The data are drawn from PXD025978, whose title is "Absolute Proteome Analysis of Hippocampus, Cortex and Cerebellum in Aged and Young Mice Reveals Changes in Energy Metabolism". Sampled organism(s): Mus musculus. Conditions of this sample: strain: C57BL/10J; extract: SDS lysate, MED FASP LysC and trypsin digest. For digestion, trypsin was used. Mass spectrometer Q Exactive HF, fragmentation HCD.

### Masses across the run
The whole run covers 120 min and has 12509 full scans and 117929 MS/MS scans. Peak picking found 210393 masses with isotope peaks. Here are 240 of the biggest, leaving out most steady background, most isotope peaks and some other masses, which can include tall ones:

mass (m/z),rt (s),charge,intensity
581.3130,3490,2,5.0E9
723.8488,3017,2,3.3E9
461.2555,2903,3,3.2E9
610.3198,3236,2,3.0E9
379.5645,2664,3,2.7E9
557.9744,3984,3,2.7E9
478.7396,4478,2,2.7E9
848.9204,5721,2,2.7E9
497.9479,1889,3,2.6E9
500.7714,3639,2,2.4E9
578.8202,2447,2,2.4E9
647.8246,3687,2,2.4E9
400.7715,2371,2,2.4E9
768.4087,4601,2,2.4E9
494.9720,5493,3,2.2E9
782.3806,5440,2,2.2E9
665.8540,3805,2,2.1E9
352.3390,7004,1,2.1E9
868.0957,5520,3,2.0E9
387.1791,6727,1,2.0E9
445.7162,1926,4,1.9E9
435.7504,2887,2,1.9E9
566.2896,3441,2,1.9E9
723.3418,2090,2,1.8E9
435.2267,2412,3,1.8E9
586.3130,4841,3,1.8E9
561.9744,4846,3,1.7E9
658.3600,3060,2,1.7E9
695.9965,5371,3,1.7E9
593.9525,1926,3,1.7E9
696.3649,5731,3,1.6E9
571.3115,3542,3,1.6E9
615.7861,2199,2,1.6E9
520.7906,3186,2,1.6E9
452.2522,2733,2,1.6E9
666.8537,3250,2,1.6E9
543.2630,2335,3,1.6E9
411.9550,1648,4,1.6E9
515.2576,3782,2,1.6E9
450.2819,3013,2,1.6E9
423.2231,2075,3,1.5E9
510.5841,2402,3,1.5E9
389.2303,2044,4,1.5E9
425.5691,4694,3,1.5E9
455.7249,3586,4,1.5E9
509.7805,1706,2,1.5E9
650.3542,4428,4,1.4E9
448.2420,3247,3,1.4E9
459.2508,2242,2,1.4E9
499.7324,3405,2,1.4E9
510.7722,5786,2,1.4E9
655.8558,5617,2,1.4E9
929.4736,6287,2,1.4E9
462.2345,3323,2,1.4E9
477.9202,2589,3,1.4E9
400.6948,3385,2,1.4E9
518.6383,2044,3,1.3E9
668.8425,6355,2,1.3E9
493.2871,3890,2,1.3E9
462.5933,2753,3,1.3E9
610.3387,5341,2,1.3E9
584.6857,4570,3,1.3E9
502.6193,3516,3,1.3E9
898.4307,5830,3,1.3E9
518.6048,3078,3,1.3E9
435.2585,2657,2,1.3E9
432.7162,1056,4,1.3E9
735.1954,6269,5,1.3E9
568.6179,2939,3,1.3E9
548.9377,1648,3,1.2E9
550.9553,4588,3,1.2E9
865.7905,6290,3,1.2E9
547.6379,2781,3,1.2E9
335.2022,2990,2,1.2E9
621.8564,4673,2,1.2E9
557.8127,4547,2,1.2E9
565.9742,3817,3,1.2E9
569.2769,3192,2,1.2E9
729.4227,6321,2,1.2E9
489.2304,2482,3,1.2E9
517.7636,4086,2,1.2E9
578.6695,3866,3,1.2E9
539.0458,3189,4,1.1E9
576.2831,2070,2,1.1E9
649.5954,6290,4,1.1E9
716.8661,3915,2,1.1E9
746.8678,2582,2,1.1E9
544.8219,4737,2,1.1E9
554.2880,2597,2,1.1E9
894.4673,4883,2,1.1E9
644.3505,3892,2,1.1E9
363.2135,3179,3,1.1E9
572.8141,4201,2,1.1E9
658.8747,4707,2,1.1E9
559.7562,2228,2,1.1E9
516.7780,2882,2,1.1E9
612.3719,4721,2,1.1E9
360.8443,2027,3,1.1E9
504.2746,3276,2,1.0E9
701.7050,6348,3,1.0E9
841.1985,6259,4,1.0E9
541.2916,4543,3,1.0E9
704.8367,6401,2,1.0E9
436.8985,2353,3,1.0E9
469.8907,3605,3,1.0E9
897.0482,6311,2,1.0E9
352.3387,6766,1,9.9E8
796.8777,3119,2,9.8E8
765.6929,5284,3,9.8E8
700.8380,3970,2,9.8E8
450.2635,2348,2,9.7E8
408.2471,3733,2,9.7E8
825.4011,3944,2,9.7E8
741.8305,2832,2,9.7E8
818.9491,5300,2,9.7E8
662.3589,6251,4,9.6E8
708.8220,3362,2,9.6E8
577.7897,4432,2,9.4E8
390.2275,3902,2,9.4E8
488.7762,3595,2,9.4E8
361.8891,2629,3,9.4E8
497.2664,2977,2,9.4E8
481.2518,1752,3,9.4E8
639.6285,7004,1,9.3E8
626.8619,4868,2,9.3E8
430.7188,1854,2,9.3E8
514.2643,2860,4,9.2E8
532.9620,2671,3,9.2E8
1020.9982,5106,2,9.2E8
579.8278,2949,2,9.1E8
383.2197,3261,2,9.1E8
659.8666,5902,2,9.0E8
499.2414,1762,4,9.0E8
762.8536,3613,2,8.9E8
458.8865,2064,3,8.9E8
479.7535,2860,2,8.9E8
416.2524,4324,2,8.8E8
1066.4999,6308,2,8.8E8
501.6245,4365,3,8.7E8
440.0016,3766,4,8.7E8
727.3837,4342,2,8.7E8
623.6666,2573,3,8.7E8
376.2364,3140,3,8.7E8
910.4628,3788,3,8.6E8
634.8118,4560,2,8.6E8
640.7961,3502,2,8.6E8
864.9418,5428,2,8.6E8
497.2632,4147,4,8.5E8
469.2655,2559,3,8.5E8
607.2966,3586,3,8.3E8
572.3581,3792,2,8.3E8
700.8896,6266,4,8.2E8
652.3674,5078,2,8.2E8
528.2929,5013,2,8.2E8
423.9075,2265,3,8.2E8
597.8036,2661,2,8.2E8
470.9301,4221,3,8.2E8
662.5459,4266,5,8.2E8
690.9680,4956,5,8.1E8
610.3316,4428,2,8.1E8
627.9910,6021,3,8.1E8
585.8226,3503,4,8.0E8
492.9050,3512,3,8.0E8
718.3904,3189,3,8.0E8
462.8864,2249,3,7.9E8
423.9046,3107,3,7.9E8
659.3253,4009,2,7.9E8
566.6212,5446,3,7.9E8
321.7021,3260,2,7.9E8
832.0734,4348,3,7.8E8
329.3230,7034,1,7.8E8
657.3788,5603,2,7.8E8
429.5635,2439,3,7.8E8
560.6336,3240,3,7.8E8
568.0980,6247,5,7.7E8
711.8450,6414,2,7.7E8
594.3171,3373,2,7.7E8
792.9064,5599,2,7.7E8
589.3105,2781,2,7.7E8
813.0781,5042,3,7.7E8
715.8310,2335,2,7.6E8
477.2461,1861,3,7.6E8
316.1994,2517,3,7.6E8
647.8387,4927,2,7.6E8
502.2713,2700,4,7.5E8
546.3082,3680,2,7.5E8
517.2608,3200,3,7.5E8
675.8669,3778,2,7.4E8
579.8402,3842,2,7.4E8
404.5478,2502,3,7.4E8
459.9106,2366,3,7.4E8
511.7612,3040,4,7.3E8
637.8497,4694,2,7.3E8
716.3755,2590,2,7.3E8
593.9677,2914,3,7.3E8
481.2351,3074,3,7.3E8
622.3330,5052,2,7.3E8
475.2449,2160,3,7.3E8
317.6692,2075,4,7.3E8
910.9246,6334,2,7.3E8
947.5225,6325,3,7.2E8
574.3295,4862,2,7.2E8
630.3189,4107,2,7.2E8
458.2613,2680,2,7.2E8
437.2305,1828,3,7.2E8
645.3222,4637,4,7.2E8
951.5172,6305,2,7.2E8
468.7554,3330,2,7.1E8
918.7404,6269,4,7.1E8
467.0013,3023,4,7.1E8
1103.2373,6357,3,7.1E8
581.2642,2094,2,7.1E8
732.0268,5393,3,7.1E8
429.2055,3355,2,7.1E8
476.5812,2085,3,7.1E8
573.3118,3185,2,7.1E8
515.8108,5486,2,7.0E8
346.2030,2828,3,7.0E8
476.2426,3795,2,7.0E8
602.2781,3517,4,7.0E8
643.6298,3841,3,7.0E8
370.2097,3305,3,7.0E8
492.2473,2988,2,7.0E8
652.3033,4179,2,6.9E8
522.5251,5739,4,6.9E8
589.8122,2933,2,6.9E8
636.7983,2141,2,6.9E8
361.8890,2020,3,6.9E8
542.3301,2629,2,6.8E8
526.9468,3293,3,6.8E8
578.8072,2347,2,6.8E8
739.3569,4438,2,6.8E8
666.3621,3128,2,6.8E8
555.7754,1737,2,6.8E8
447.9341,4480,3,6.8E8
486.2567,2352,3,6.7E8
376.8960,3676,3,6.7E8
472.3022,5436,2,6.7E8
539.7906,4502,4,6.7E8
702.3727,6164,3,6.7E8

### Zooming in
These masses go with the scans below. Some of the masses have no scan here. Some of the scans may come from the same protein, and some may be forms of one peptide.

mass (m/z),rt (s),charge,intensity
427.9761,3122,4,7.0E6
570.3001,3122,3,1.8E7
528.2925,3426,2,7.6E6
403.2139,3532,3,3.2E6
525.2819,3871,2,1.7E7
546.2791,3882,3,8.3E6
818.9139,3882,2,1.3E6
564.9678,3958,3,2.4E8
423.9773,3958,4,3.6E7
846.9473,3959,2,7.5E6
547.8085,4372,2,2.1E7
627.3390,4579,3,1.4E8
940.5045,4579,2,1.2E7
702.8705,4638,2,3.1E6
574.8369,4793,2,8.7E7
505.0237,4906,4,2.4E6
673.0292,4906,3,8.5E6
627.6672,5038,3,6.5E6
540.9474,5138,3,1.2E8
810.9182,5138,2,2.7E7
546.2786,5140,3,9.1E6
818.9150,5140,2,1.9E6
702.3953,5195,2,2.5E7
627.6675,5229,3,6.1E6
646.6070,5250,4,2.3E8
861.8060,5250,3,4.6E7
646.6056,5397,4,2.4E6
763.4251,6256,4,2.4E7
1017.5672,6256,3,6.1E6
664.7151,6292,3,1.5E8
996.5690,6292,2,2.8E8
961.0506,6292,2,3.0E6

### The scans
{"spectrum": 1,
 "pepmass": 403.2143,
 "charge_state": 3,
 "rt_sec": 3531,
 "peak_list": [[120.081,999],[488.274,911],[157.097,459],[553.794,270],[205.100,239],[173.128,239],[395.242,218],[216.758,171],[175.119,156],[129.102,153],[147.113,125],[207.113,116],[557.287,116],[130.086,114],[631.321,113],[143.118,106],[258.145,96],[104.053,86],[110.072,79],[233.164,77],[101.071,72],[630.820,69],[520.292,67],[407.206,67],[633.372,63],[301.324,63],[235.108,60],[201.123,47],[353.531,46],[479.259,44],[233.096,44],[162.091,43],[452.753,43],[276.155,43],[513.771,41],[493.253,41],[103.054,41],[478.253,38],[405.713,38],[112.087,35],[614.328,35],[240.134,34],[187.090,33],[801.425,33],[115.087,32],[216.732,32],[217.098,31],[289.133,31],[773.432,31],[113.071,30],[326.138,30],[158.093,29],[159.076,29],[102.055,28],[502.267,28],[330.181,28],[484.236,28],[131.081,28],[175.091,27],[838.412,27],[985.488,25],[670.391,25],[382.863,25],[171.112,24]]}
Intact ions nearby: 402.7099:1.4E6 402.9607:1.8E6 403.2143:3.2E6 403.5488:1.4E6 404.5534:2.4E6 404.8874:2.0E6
Candidates:
- TMADRILTMR, probability 99%
From: Aspartate aminotransferase, cytoplasmic (Got1, P05201)
Interpreted peaks:
- imm(M), 104.053
- imm(R-NH3), 112.087
- y1-NH3, 158.093
- y1, 175.119
- a2, 205.100
- b2, 233.096
- y2-NH3, 289.133
- y6++, 395.242
- y3, 407.206
- y7++, 452.753
- y8++, 488.274
- y4, 520.292
- y9++, 553.794
- y5, 633.372
- a7, 773.432
- b7, 801.425

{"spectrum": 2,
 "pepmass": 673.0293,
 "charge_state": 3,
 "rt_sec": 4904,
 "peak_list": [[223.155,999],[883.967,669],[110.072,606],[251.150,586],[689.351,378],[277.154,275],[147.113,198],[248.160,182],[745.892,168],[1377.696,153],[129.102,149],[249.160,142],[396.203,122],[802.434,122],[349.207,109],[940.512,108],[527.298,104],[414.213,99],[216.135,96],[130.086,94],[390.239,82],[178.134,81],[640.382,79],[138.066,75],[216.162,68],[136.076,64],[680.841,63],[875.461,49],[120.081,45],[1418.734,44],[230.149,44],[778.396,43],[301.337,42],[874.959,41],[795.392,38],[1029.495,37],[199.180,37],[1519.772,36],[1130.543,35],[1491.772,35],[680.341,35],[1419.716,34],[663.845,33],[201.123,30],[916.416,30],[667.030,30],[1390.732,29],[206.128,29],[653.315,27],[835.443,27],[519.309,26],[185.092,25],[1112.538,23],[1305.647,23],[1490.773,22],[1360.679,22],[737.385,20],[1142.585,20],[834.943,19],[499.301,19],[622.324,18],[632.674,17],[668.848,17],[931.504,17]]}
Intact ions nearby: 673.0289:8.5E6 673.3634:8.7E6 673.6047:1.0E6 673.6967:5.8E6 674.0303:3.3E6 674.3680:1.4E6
Candidates:
- HIYLLPSGRINMCGLTTK, probability 99%
From: Aspartate aminotransferase, cytoplasmic (Got1, P05201)
Interpreted peaks:
- imm(H), 110.072
- y1-H2O, 129.102
- y1-NH3, 130.086
- imm(Y), 136.076
- y1, 147.113
- internal-PS, 185.092
- a2, 223.155
- y2-H2O, 230.149
- y2, 248.160
- internal-IY-CO, 249.160
- b2, 251.150
- internal-IY, 277.154
- y3, 349.207
- internal-IYL, 390.239
- b3-H2O, 396.203
- b3, 414.213
- a4, 499.301
- y5, 519.309
- b4, 527.298
- y6, 622.324
- b5, 640.382
- precursor-H2O+++, 667.030
- y13-H2O++, 680.341
- y13-NH3++, 680.841
- y13++, 689.351
- y14-NH3++, 737.385
- y14++, 745.892
- b14++, 778.396
- y15++, 802.434
- b15++, 834.943
- b15++ 13C, 835.443
- y16-H2O++, 874.959
- y16-NH3++, 875.461
- y16++, 883.967
- y17-H2O++, 931.504
- y17++, 940.512
- y13-NH3, 1360.679
- y13, 1377.696
- y14, 1490.773
- y14 13C, 1491.772

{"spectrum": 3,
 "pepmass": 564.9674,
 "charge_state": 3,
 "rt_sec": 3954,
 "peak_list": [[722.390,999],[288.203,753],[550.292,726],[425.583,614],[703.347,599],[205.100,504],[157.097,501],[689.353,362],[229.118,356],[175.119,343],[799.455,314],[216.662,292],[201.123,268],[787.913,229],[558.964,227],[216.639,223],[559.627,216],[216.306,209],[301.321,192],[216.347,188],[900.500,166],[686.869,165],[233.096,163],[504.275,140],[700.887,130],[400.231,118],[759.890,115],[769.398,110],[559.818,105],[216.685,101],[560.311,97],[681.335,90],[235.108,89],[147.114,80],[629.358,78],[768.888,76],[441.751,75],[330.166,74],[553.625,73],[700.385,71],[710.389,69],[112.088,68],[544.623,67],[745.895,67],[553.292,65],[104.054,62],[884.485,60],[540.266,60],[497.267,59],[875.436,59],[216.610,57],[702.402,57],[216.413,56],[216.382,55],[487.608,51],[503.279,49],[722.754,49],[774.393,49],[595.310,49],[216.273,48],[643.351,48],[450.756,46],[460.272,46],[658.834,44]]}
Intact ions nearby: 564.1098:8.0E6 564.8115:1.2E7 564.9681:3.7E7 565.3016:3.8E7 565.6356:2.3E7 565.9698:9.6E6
Candidates:
- TMADRILTMRSELR, probability 90%
From: Aspartate aminotransferase, cytoplasmic (Got1, P05201)
Interpreted peaks:
- imm(M), 104.054
- imm(R-NH3), 112.088
- y1, 175.119
- a2, 205.100
- b2, 233.096
- y2, 288.203
- y8++, 503.279
- y4, 504.275
- precursor-H2O+++, 558.964
- y9++, 559.818
- b10++, 595.310
- y10-NH3++, 629.358
- y5-NH3, 643.351
- y11-NH3++, 686.869
- b12++, 703.347
- y12-NH3++, 722.390
- b13++, 759.890
- y6-NH3, 774.393
- y13-NH3++, 787.913
- y7-NH3, 875.436
Likely also present: VETPLEEAIK/2 at m/z 564.81, with y1 147.114, b2 229.118, b3 330.166, y4 460.272, y6 702.402, y7 799.455, y8 900.500

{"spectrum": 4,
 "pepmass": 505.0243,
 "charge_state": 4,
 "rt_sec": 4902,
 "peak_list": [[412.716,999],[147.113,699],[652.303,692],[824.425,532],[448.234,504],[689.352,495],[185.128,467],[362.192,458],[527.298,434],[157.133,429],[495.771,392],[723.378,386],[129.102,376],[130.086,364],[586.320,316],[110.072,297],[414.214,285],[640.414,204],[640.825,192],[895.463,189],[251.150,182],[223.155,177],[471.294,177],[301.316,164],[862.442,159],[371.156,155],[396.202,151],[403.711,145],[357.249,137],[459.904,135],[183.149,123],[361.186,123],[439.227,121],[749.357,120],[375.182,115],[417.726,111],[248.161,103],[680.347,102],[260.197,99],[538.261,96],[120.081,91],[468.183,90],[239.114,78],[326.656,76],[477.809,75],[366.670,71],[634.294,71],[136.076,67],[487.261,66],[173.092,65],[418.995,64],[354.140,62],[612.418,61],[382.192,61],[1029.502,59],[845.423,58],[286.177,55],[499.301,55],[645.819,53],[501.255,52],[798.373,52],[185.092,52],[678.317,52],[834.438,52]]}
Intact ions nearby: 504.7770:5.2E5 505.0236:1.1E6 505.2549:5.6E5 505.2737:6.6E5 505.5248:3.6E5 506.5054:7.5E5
Same neutral mass as scan 2, in a different charge state and at about the same time. Recurring here: that scan's b2, b3, b4, y1, y2 and y13++.
Candidates:
- HIYLLPSGRINMCGLTTK, probability 90%
From: Aspartate aminotransferase, cytoplasmic (Got1, P05201)
Interpreted peaks:
- imm(H), 110.072
- y1-H2O, 129.102
- y1-NH3, 130.086
- imm(Y), 136.076
- y1, 147.113
- a2, 223.155
- y2, 248.161
- b2, 251.150
- b3-H2O, 396.202
- b3, 414.214
- y13+++, 459.904
- a4, 499.301
- b4, 527.298
- y12++, 640.825
- y13-H2O++, 680.347
- y13++, 689.352

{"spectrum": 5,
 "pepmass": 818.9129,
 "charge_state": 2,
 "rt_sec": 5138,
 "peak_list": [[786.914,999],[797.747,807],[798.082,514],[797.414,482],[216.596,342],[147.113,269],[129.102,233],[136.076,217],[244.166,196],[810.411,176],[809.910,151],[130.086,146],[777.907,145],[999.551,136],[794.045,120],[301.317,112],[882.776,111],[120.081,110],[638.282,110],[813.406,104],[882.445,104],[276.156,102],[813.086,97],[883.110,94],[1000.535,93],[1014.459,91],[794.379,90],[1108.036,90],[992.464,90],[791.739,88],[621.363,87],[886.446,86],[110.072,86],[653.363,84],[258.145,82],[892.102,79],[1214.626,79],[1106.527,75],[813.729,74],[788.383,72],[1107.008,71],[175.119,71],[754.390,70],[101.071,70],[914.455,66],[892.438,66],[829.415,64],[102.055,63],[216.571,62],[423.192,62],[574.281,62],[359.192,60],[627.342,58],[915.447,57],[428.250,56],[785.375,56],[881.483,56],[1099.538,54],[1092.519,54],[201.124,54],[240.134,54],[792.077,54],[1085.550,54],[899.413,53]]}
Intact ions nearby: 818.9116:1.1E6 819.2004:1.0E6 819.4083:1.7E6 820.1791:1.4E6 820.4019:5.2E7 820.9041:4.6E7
Candidates:
- ESDSVLRVLSQM(+15.99)EK, probability 99%
From: Aspartate aminotransferase, cytoplasmic (Got1, P05201)
Interpreted peaks:
- imm(Q), 101.071
- a1, 102.055
- y1-H2O, 129.102
- y1-NH3, 130.086
- y1, 147.113
- y2-H2O, 258.145
- y2, 276.156
- y3-CH4SO, 359.192
- y3, 423.192
- y5-CH4SO, 574.281
- y11-CH4SO++, 621.363
- y5, 638.282
- y11++, 653.363
- y13++, 754.390
- precursor-CH4SO++, 786.914
- precursor-H2O++, 809.910
- precursor-NH3++, 810.411
- b8, 886.446
- b9, 999.551
- b11, 1214.626

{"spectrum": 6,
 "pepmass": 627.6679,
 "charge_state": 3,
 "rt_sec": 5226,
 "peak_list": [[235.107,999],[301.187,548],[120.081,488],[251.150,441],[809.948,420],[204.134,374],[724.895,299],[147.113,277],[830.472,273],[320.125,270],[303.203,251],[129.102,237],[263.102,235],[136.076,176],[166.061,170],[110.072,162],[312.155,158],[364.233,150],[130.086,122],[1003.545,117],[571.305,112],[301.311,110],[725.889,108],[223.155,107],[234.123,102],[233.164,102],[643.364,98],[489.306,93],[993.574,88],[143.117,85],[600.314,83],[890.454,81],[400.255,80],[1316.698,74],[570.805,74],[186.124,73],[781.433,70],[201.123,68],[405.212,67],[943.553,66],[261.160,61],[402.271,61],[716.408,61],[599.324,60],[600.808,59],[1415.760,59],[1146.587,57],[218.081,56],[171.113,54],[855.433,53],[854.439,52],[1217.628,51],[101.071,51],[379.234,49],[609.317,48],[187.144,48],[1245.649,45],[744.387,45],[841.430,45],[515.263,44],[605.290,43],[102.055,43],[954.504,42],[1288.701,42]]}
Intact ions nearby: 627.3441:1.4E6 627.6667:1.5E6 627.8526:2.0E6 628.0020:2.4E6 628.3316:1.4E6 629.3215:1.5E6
Candidates:
- N(+0.98)FGLYNERVGNLTVVGK, probability 98%
From: Aspartate aminotransferase, cytoplasmic (Got1, P05201)
Interpreted peaks:
- imm(E), 102.055
- imm(F), 120.081
- y1-H2O, 129.102
- y1-NH3, 130.086
- imm(Y), 136.076
- internal-GL-CO, 143.117
- y1, 147.113
- internal-GL, 171.113
- y2-H2O, 186.124
- internal-TV, 201.123
- y2, 204.134
- a2, 235.107
- b2, 263.102
- y3, 303.203
- b3, 320.125
- y4, 402.271
- y12++, 643.364
- y13++, 724.895
- y14++, 781.433
- y15++, 809.948

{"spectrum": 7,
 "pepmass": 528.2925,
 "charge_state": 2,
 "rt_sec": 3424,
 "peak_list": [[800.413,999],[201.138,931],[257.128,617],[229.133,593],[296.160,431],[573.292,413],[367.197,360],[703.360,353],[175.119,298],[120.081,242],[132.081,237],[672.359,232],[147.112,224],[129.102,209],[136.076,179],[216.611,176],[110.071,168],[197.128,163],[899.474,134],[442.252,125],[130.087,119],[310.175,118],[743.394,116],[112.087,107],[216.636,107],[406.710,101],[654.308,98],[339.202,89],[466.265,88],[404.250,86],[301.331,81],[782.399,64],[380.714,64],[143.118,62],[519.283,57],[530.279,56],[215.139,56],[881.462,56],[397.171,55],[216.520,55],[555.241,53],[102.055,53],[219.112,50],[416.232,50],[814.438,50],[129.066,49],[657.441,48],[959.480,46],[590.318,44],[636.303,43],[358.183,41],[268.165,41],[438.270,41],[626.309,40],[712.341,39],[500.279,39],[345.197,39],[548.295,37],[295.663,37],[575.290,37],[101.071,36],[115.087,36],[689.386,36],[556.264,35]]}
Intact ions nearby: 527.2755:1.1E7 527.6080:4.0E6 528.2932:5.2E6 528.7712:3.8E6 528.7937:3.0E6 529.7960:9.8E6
Candidates:
- (-17.03)-QIAAVMQRR, probability 99%
From: Aspartate aminotransferase, cytoplasmic (Got1, P05201)
Interpreted peaks:
- imm(Q), 101.071
- imm(R-NH3), 112.087
- y1, 175.119
- a2, 197.128
- a3, 268.165
- y4++, 295.663
- b3, 296.160
- a4, 339.202
- y5++, 345.197
- b4, 367.197
- y6++, 380.714
- y7++, 416.232
- a5, 438.270
- y3-NH3, 442.252
- b5, 466.265
- precursor-H2O++, 519.283
- y4-NH3, 573.292
- y4, 590.318
- y5-NH3, 672.359
- y5, 689.386
- y6-NH3, 743.394
- y7-NH3, 814.438
- b8, 881.462

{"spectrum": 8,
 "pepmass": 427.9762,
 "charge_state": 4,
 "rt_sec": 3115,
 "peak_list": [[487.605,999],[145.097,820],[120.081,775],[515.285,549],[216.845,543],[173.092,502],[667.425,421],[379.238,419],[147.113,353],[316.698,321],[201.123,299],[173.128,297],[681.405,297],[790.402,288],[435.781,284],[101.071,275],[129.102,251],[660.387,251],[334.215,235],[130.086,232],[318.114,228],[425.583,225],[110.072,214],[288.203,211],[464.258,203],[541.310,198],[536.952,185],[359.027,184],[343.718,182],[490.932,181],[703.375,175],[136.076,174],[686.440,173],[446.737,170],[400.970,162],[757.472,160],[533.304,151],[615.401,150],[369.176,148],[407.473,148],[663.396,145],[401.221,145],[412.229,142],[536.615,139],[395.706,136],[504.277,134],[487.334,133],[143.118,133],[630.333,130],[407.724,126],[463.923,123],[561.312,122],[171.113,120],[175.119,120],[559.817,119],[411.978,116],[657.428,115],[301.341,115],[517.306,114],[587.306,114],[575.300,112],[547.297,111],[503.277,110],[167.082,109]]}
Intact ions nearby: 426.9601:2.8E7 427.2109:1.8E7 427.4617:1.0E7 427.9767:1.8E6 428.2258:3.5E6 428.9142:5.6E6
Compared with scan 3, this peptide measures about 16.00 Da heavier. Shared peaks include that scan's y1, y2, y4, y8++ and y9++.
Candidates:
- TM(+15.99)ADRILTMRSELR, probability 98%
From: Aspartate aminotransferase, cytoplasmic (Got1, P05201)
Interpreted peaks:
- y1, 175.119
- y2, 288.203
- precursor-CH4SO++++, 411.978
- precursor-CH4SO++++ 13C, 412.229
- y10+++, 425.583
- y7++, 446.737
- y11+++, 463.923
- y11+++ 13C, 464.258
- y12+++, 487.605
- y8++, 503.277
- y4, 504.277
- y13+++, 536.615
- y13+++ 13C, 536.952
- y9++, 559.817
Likely also present: LYRQVLFSADDRVK/4 at m/z 428.24, with y1 147.113, y4 517.306, b4 561.312, b5 660.387, y6 703.375, y7 790.402

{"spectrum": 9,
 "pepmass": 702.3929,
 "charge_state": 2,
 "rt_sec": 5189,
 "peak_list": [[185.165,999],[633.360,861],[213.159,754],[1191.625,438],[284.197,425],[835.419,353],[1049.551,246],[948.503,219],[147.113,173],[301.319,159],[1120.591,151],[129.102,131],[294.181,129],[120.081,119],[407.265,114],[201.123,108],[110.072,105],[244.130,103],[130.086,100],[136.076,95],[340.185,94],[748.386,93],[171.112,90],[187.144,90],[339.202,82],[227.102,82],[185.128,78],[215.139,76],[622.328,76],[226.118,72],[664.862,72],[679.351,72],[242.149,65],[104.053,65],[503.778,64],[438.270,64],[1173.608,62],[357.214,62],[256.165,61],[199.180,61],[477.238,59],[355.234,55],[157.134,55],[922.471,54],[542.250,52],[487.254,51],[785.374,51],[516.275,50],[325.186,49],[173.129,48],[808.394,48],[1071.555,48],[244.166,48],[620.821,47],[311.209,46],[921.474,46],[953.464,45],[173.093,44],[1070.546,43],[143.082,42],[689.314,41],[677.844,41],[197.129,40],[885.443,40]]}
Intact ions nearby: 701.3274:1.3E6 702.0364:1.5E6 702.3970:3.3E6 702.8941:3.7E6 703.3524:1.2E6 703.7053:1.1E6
Candidates:
- IVAATLSDPELFK, probability 99%
From: Aspartate aminotransferase, cytoplasmic (Got1, P05201)
Interpreted peaks:
- imm(F), 120.081
- y1-H2O, 129.102
- y1-NH3, 130.086
- internal-AA, 143.082
- y1, 147.113
- internal-VA, 171.112
- internal-AT, 173.093
- internal-LS-CO, 173.129
- a2, 185.165
- internal-TL-CO, 187.144
- internal-TL-H2O, 197.129
- internal-LS, 201.123
- b2, 213.159
- internal-TL, 215.139
- internal-AAT-H2O, 226.118
- internal-PE, 227.102
- internal-VAA, 242.149
- internal-AAT, 244.130
- b3, 284.197
- y2, 294.181
- internal-PEL, 340.185
- b4, 355.234
- internal-AATL, 357.214
- y3, 407.265
- b5-H2O, 438.270
- internal-PELF, 487.254
- y9-H2O++, 516.275
- y5, 633.360
- y6, 748.386
- y7, 835.419
- y8, 948.503
- y9, 1049.551
- y10, 1120.591
- y11-H2O, 1173.608
- y11, 1191.625

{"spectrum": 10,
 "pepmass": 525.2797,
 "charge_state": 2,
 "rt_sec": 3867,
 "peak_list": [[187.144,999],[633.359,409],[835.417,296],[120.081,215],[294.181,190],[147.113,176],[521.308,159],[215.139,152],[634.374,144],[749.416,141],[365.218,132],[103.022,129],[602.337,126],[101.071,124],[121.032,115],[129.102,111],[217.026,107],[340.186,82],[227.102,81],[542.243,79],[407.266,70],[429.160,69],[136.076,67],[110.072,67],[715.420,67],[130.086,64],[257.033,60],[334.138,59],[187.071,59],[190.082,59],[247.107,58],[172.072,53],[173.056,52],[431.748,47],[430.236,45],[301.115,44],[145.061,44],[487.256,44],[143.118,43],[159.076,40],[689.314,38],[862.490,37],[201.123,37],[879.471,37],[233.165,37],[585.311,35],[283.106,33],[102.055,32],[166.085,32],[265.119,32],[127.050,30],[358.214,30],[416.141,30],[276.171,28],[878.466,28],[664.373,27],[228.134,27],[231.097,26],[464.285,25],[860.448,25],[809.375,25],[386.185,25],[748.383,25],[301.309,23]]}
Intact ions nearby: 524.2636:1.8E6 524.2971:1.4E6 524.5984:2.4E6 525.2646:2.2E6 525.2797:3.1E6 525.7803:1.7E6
Relative to scan 9, the neutral mass is about 354.23 Da lighter. The peaks in common include that scan's y1, y2, y3, y5, y6 and y7.
Candidates:
- TLSDPELFK, probability 99%
From: Aspartate aminotransferase, cytoplasmic (Got1, P05201)
Interpreted peaks:
- imm(E), 102.055
- imm(F), 120.081
- y1-H2O, 129.102
- y1-NH3, 130.086
- y1, 147.113
- a2, 187.144
- internal-LS, 201.123
- b2, 215.139
- internal-PE, 227.102
- y2-H2O, 276.171
- y2, 294.181
- internal-PEL, 340.186
- y3, 407.266
- internal-SDPE, 429.160
- internal-PELF, 487.256
- y5, 633.359
- y6, 748.383
- y7, 835.417

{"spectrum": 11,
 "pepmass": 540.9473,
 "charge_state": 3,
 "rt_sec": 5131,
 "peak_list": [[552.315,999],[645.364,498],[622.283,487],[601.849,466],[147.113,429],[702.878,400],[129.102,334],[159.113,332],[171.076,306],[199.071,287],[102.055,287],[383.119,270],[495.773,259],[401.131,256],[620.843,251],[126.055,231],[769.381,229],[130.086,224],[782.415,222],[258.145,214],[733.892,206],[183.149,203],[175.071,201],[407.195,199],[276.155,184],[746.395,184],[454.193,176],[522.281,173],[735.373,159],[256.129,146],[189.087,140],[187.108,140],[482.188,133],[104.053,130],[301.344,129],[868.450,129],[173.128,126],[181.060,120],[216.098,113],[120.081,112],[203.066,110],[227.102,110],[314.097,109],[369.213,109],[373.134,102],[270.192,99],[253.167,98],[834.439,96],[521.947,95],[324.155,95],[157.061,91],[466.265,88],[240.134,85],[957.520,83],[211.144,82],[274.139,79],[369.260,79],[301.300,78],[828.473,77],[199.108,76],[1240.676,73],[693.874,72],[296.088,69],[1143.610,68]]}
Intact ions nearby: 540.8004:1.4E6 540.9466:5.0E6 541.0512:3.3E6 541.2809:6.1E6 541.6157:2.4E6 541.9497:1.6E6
Relative to scan 5, the neutral mass is about 15.99 Da lighter. The peaks in common include scan 5's y1 and y2. Moved by the same mass, divided by the ion's charge: scan 5's y3 to 407.195, y5 to 622.283, y11++ to 645.364, y13++ to 746.395.
Candidates:
- ESDSVLRVLSQMEK, probability 99%
From: Aspartate aminotransferase, cytoplasmic (Got1, P05201)
Interpreted peaks:
- a1, 102.055
- imm(M), 104.053
- y1-H2O, 129.102
- y1-NH3, 130.086
- y1, 147.113
- internal-SV-CO, 159.113
- internal-SD-CO, 175.071
- internal-SV, 187.108
- a2, 189.087
- b2-H2O, 199.071
- internal-SD, 203.066
- internal-SQ, 216.098
- y2-H2O, 258.145
- internal-LR, 270.192
- y2, 276.155
- b3-H2O, 314.097
- internal-VLR, 369.260
- b4-H2O, 401.131
- y3, 407.195
- y8++, 495.773
- y9++, 552.315
- y10++, 601.849
- y5, 622.283
- y11++, 645.364
- y12-H2O++, 693.874
- y12++, 702.878
- y6, 735.373
- y13++, 746.395
- b7-H2O, 769.381
- y7, 834.439
- b8-H2O, 868.450

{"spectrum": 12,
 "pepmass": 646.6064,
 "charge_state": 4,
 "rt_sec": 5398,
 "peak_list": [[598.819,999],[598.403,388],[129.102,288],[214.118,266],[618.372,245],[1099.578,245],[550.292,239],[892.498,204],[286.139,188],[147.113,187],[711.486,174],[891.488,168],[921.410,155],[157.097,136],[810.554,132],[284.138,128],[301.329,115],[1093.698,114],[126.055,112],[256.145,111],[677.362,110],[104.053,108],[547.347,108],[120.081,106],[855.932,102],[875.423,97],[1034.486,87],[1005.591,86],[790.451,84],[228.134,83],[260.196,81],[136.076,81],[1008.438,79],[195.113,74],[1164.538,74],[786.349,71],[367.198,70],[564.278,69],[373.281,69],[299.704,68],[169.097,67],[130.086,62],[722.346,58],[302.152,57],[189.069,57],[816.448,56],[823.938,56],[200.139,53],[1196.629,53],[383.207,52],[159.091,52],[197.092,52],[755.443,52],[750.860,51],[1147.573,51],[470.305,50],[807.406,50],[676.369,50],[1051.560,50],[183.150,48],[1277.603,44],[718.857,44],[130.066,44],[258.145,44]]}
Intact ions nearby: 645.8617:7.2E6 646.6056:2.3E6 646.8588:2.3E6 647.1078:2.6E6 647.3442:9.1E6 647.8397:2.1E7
Candidates:
- VNLGVGAYRTDESQPWVLPVVRK, probability 90%
From: Aspartate aminotransferase, cytoplasmic (Got1, P05201)
Interpreted peaks:
- y1-H2O, 129.102
- y1-NH3, 130.086
- imm(Y), 136.076
- y1, 147.113
- imm(W), 159.091
- b2-NH3, 197.092
- y5+++, 200.139
- b2, 214.118
- internal-VGA, 228.134
- y5++, 299.704
- b4-NH3, 367.198
- internal-PWV, 383.207
- y9++, 547.347
- y5, 598.403
- y6, 711.486
- y7, 810.554
- y9, 1093.698

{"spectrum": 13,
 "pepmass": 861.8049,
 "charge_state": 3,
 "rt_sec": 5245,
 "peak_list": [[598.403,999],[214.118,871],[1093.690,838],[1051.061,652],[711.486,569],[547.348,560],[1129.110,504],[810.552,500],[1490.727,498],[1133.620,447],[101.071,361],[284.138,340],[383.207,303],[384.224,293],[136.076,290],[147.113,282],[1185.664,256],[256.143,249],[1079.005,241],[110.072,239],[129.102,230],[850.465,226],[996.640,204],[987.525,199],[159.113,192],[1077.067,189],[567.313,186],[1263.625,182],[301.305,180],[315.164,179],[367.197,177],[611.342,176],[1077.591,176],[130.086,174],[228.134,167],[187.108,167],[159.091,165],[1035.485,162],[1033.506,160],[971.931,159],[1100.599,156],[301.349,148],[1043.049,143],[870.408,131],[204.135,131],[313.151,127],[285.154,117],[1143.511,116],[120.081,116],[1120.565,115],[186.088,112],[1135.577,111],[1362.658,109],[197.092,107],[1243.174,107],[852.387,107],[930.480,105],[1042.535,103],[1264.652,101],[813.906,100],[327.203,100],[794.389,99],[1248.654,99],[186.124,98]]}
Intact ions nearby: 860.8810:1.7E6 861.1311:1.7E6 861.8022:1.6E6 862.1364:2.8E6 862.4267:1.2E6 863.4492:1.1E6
Same neutral mass as scan 12, in a different charge state, but 3 min earlier. Recurring here: that scan's b2, y1, y5, y6, y7, y9 and y9++.
Candidates:
- VNLGVGAYRTDESQPWVLPVVRK, probability 99%
From: Aspartate aminotransferase, cytoplasmic (Got1, P05201)
Interpreted peaks:
- imm(Q), 101.071
- y1-H2O, 129.102
- y1-NH3, 130.086
- imm(Y), 136.076
- y1, 147.113
- imm(W), 159.091
- a2, 186.124
- b2-NH3, 197.092
- b2, 214.118
- internal-NL, 228.134
- internal-PW-CO, 256.143
- internal-PW, 284.138
- internal-NLG, 285.154
- internal-SQP, 313.151
- b3, 327.203
- b4-NH3, 367.197
- internal-PWV, 383.207
- b4, 384.224
- y9++, 547.348
- y5, 598.403
- y6, 711.486
- b15++, 794.389
- y7, 810.552
- y8, 996.640
- y18++, 1051.061
- y9, 1093.690
- y19++, 1100.599
- y20++, 1129.110
- y21++, 1185.664
- b13, 1362.658
- b14, 1490.727

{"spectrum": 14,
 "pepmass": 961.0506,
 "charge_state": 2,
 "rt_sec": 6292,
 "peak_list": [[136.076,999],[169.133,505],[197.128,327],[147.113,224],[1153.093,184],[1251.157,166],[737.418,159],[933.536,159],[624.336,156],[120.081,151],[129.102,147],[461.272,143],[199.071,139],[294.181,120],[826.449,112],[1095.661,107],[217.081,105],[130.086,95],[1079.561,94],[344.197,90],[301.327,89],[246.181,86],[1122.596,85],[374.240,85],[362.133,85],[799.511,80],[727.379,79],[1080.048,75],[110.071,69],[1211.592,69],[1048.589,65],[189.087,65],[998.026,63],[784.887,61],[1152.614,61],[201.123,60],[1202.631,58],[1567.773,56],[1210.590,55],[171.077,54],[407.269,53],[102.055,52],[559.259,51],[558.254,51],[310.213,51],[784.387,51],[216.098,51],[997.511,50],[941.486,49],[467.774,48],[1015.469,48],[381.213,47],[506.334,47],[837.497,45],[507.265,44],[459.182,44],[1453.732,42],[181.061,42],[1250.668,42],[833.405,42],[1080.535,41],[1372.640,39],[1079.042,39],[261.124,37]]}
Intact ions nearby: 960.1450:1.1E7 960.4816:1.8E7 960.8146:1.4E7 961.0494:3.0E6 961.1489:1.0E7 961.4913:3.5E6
Candidates:
- PPSVFAQVPQAPPVLVFK, probability 90%
From: Aspartate aminotransferase, cytoplasmic (Got1, P05201)
Interpreted peaks:
- imm(F), 120.081
- y1-H2O, 129.102
- y1-NH3, 130.086
- y1, 147.113
- y2, 294.181
- b4, 381.213
- y4, 506.334
- b7, 727.379
- y7, 799.511
- b8, 826.449
- y10, 1095.661
- b11, 1122.596
- b12-NH3, 1202.631

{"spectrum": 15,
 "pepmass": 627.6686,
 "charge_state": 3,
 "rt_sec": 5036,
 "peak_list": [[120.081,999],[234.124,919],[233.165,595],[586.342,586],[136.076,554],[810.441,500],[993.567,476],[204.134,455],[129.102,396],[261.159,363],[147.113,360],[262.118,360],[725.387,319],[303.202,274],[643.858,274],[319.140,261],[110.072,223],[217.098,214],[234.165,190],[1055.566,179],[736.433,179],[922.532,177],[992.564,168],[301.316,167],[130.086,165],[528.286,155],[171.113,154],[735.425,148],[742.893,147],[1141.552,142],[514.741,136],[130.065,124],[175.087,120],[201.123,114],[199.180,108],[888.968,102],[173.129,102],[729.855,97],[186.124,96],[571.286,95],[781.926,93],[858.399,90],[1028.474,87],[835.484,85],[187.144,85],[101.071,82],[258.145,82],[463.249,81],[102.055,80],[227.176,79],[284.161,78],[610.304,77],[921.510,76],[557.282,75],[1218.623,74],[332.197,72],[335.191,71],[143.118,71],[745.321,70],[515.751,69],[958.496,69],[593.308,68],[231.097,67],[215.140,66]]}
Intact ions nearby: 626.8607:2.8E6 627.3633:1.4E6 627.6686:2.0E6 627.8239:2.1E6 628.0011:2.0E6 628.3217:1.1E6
Same precursor as scan 6, but 3 min earlier. A modification may sit on another residue here, which would move the fragments between the two sites. Shared peaks include scan 6's y1, y2 and y3.
Candidates:
- NFGLYN(+0.98)ERVGNLTVVGK, probability 85%
- NFGLYNERVGN(+0.98)LTVVGK, probability 10%
From: Aspartate aminotransferase, cytoplasmic (Got1, P05201)
Interpreted peaks, assuming the first:
- imm(E), 102.055
- imm(F), 120.081
- y1-H2O, 129.102
- y1-NH3, 130.086
- imm(Y), 136.076
- internal-GL-CO, 143.118
- y1, 147.113
- internal-GL, 171.113
- internal-TV-CO, 173.129
- y2-H2O, 186.124
- internal-LT-CO, 187.144
- internal-TV, 201.123
- y2, 204.134
- internal-LT, 215.140
- a2, 234.124
- b2, 262.118
- y3, 303.202
- b3, 319.140
- y11++, 586.342
- y12++, 643.858
- y13++, 725.387
- y14++, 781.926
- y15++, 810.441

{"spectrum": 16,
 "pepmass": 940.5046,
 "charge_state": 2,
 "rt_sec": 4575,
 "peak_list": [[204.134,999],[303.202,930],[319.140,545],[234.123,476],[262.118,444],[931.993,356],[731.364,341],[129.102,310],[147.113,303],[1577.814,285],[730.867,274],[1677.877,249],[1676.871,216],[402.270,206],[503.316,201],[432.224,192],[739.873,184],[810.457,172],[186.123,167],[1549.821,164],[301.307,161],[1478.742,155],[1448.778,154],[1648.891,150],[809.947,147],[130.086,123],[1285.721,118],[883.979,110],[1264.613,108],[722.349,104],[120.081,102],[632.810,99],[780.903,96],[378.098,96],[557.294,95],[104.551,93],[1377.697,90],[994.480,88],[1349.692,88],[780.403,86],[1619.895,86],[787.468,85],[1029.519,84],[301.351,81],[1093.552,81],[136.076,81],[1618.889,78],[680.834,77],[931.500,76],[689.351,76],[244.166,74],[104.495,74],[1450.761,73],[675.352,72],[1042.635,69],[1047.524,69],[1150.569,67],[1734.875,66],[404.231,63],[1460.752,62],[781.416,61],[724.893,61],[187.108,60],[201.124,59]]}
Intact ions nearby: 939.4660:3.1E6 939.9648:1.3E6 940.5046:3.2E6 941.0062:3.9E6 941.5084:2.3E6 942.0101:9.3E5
Compared with scan 6, the neutral mass is about 0.99 Da lighter. Recurring here: scan 6's y1, y2, y3, y4, y13++ and y15++. Shifted by that mass: scan 6's b2 to 262.118, b3 to 319.140.
Candidates:
- NFGLYNERVGNLTVVGK, probability 99%
From: Aspartate aminotransferase, cytoplasmic (Got1, P05201)
Interpreted peaks:
- imm(F), 120.081
- y1-H2O, 129.102
- y1-NH3, 130.086
- imm(Y), 136.076
- y1, 147.113
- y2-H2O, 186.123
- y2-NH3, 187.108
- internal-TV, 201.124
- y2, 204.134
- a2, 234.123
- b2, 262.118
- y3, 303.202
- b3, 319.140
- y4, 402.270
- a4, 404.231
- b4, 432.224
- y5, 503.316
- b11++, 632.810
- b12-NH3++, 680.834
- b12++, 689.351
- y13++, 724.893
- b13-H2O++, 730.867
- b13-NH3++, 731.364
- b13++, 739.873
- b14-H2O++, 780.403
- b14-NH3++, 780.903
- y8, 787.468
- y15++, 809.947
- precursor-H2O++, 931.500
- precursor-NH3++, 931.993
- b8, 994.480
- y10, 1042.635
- b9, 1093.552
- b10, 1150.569
- b11, 1264.613
- y12, 1285.721
- a12, 1349.692
- b12, 1377.697
- y13, 1448.778
- b13, 1478.742
- a14, 1549.821
- b14, 1577.814
- y15, 1618.889
- y15 13C, 1619.895
- b15, 1676.871
- b15 13C, 1677.877

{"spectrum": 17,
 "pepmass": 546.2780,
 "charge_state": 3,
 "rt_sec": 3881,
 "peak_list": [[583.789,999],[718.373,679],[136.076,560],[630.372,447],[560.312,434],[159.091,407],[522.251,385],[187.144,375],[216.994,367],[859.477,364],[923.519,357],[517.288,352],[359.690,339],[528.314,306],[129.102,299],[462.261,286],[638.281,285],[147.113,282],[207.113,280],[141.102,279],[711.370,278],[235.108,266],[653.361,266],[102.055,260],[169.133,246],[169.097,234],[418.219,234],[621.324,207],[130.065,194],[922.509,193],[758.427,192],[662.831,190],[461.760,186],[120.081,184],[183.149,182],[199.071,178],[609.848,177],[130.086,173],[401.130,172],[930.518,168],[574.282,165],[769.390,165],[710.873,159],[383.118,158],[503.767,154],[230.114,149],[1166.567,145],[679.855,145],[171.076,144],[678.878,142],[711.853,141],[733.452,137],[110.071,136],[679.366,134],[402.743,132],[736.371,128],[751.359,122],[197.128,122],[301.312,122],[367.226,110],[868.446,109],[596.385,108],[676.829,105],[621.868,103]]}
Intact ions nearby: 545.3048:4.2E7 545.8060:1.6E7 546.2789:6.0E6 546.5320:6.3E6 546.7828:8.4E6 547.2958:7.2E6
The same neutral mass as scan 5, in a different charge state, but 21 min earlier. Shared peaks include scan 5's y1, y5 and y11++.
Candidates:
- ESDSVLRVLSQM(+15.99)EK, probability 99%
From: Aspartate aminotransferase, cytoplasmic (Got1, P05201)
Interpreted peaks:
- a1, 102.055
- y1-H2O, 129.102
- y2-NH3++, 130.065
- y1-NH3, 130.086
- y1, 147.113
- b2-H2O, 199.071
- b4-H2O, 401.130
- y8++, 503.767
- y9-CH4SO++, 528.314
- y9++, 560.312
- y5-CH4SO, 574.282
- y10++, 609.848
- y5, 638.281
- y11++, 653.361
- y12-CH4SO++, 678.878
- y12++, 710.873
- y6, 751.359
- b7-H2O, 769.390
- b8-H2O, 868.446
Likely also present: LAARLAHACGSDWIPVGSSGSK/4 at m/z 546.53, with y6 522.251, b6 596.385, y8 718.373, b12 1166.567

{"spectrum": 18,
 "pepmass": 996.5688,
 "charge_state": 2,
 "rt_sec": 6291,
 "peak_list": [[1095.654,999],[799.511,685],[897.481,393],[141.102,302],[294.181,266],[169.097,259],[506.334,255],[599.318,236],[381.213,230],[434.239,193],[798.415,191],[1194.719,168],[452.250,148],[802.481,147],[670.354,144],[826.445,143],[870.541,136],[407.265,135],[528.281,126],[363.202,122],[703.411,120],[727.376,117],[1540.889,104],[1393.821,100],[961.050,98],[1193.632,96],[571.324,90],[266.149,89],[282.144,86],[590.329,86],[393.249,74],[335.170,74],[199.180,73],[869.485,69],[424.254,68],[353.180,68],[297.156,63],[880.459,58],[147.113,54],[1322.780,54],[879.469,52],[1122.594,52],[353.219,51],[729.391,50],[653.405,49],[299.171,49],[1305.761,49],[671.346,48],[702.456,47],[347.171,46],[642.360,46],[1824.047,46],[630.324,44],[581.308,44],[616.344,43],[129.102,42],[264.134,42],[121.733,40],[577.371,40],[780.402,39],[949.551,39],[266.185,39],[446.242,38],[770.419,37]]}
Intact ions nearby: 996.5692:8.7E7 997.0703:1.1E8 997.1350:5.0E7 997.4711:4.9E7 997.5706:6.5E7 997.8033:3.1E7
Relative to scan 14, this peptide measures about 71.04 Da heavier. The peaks in common include scan 14's y1, y2, y4, y7 and y10. Shifted by that mass: that scan's b4 to 452.250 (b5 here), b7 to 798.415 (b8 here), b8 to 897.481 (b9 here), b11 to 1193.632 (b12 here).
Candidates:
- APPSVFAQVPQAPPVLVFK, probability 99%
From: Aspartate aminotransferase, cytoplasmic (Got1, P05201)
Interpreted peaks:
- y1-H2O, 129.102
- a2, 141.102
- y1, 147.113
- b2, 169.097
- internal-PPS-H2O, 264.134
- b3, 266.149
- internal-PPS, 282.144
- y2, 294.181
- internal-PQA, 297.156
- internal-AQV, 299.171
- b4-H2O, 335.170
- internal-FAQ, 347.171
- b4, 353.180
- internal-PPSV, 381.213
- y3, 393.249
- internal-PPVL, 407.265
- a5, 424.254
- b5-H2O, 434.239
- internal-VFAQ, 446.242
- b5, 452.250
- y4, 506.334
- internal-PPSVF, 528.281
- a6, 571.324
- b6-H2O, 581.308
- internal-PQAPPV, 590.329
- b6, 599.318
- internal-PSVFAQ, 630.324
- a7, 642.360
- internal-PPVLVF, 653.405
- b7, 670.354
- y6, 702.456
- a8, 770.419
- b8-H2O, 780.402
- b8, 798.415
- y7, 799.511
- a9, 869.485
- y8, 870.541
- b9-H2O, 879.469
- b9-NH3, 880.459
- b9, 897.481
- y18++, 961.050
- y10, 1095.654
- b11, 1122.594
- b12, 1193.632
- y11, 1194.719
- y12-NH3, 1305.761
- y12, 1322.780
- y13, 1393.821
- y14, 1540.889
- y17, 1824.047

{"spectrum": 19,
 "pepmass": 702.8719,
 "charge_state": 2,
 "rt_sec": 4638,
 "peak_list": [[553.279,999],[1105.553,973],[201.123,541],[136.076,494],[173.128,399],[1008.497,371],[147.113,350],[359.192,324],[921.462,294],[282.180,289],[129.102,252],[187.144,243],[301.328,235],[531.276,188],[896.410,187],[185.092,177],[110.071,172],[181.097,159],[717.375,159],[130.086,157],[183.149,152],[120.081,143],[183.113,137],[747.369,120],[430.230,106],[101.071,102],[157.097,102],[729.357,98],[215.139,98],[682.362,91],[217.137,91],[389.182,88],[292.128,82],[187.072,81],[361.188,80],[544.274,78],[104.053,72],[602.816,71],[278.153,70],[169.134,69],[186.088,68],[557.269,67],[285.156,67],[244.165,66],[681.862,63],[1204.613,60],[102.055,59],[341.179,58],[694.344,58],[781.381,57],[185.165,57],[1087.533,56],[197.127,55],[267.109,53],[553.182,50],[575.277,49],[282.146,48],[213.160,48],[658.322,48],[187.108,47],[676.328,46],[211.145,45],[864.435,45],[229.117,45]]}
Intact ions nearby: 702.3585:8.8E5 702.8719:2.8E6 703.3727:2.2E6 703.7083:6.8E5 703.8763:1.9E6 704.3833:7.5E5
Candidates:
- LSVPSGFSVTAPDK, probability 99%
From: Anion exchange protein 2 (Slc4a2, P13808)
Interpreted peaks:
- imm(F), 120.081
- y1-H2O, 129.102
- y1-NH3, 130.086
- y1, 147.113
- internal-PS-CO, 157.097
- internal-VP-CO, 169.134
- a2, 173.128
- b2-H2O, 183.113
- internal-PS, 185.092
- internal-SV, 187.108
- internal-VP, 197.127
- b2, 201.123
- b3-H2O, 282.180
- internal-SGF, 292.128
- y3-H2O, 341.179
- y3, 359.192
- internal-PSGF, 389.182
- y4, 430.230
- y5, 531.276
- y11-H2O++, 544.274
- y11++, 553.279
- internal-PSGFSV, 575.277
- y12++, 602.816
- y7, 717.375
- y8, 864.435
- y9, 921.462
- y10, 1008.497
- y11-H2O, 1087.533
- y11, 1105.553
- y12, 1204.613

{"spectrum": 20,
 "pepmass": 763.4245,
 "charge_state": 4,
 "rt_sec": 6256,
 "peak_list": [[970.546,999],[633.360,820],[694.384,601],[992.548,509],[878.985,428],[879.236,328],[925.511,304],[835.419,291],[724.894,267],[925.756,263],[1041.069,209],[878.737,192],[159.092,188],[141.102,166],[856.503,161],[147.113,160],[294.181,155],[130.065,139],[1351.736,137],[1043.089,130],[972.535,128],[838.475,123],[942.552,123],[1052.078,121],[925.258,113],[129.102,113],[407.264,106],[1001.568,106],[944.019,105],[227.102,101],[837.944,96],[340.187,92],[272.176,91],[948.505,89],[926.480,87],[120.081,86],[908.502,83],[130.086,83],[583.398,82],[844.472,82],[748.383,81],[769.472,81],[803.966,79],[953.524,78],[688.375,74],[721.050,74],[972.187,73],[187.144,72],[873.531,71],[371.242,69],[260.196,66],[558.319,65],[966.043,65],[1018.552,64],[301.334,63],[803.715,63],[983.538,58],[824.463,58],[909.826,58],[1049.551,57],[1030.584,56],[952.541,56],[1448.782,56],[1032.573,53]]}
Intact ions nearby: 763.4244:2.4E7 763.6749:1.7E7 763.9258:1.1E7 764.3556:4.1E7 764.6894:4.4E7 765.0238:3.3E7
Compared with scan 9, the neutral mass is about 1646.90 Da heavier. Recurring here: that scan's y1, y2, y3, y5, y6, y7, y8 and y9.
Candidates:
- IVRITWSNPPAQGARIVAATLSDPELFK, probability 99%
From: Aspartate aminotransferase, cytoplasmic (Got1, P05201)
Interpreted peaks:
- imm(F), 120.081
- y1-H2O, 129.102
- y1-NH3, 130.086
- y1, 147.113
- imm(W), 159.092
- internal-PE, 227.102
- y2, 294.181
- internal-PEL, 340.187
- internal-RIT, 371.242
- y3, 407.264
- b5, 583.398
- y5, 633.360
- y20+++, 694.384
- y6, 748.383
- b6, 769.472
- b15++, 824.463
- y7, 835.419
- y16++, 844.472
- b7, 856.503
- y17++, 908.502
- a8, 942.552
- y18++, 944.019
- y8, 948.505
- b8-H2O, 952.541
- b8-NH3, 953.524
- b18++, 966.043
- b8, 970.546
- y19-H2O++, 983.538
- y19++, 992.548
- b19++, 1001.568
- y20++, 1041.069
- b20-H2O++, 1043.089
- y9, 1049.551

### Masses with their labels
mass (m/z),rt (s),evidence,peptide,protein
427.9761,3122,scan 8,TM(+15.99)ADRILTMRSELR,Got1
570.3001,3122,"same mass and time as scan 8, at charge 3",TM(+15.99)ADRILTMRSELR,Got1
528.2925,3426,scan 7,(-17.03)-QIAAVMQRR,Got1
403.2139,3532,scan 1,TMADRILTMR,Got1
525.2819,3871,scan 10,TLSDPELFK,Got1
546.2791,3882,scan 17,ESDSVLRVLSQM(+15.99)EK,Got1
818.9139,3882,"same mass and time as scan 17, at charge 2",ESDSVLRVLSQM(+15.99)EK,Got1
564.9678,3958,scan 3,TMADRILTMRSELR,Got1
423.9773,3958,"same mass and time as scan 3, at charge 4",TMADRILTMRSELR,Got1
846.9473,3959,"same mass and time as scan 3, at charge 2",TMADRILTMRSELR,Got1
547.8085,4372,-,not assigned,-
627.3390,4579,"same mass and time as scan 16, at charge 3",NFGLYNERVGNLTVVGK,Got1
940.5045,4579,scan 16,NFGLYNERVGNLTVVGK,Got1
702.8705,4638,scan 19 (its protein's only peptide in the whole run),LSVPSGFSVTAPDK,Slc4a2 (rests on one peptide)
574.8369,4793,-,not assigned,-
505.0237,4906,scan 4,HIYLLPSGRINMCGLTTK,Got1
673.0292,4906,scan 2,HIYLLPSGRINMCGLTTK,Got1
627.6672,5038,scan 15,NFGLYN(+0.98)ERVGNLTVVGK (site uncertain),Got1
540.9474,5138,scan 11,ESDSVLRVLSQMEK,Got1
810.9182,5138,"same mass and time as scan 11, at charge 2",ESDSVLRVLSQMEK,Got1
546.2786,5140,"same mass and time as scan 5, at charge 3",ESDSVLRVLSQM(+15.99)EK,Got1
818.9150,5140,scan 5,ESDSVLRVLSQM(+15.99)EK,Got1
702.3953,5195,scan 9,IVAATLSDPELFK,Got1
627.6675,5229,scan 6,N(+0.98)FGLYNERVGNLTVVGK,Got1
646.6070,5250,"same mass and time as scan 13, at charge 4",VNLGVGAYRTDESQPWVLPVVRK,Got1
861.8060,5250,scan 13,VNLGVGAYRTDESQPWVLPVVRK,Got1
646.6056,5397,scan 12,VNLGVGAYRTDESQPWVLPVVRK,Got1
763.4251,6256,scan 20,IVRITWSNPPAQGARIVAATLSDPELFK,Got1
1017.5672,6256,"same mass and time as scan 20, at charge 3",IVRITWSNPPAQGARIVAATLSDPELFK,Got1
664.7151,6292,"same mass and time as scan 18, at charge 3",APPSVFAQVPQAPPVLVFK,Got1
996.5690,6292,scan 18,APPSVFAQVPQAPPVLVFK,Got1
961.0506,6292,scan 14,PPSVFAQVPQAPPVLVFK,Got1

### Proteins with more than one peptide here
- Scans 1, 2, 3, 4, 5, 6, 7, 8, 9, 10, 11, 12, 13, 14, 15, 16, 17, 18 and 20: 12 peptides of Aspartate aminotransferase, cytoplasmic (Got1, P05201). These scans cover residues 2-20, 34-56, 208-216, 260-318, 326-339 and 379-396 of its 413 residues.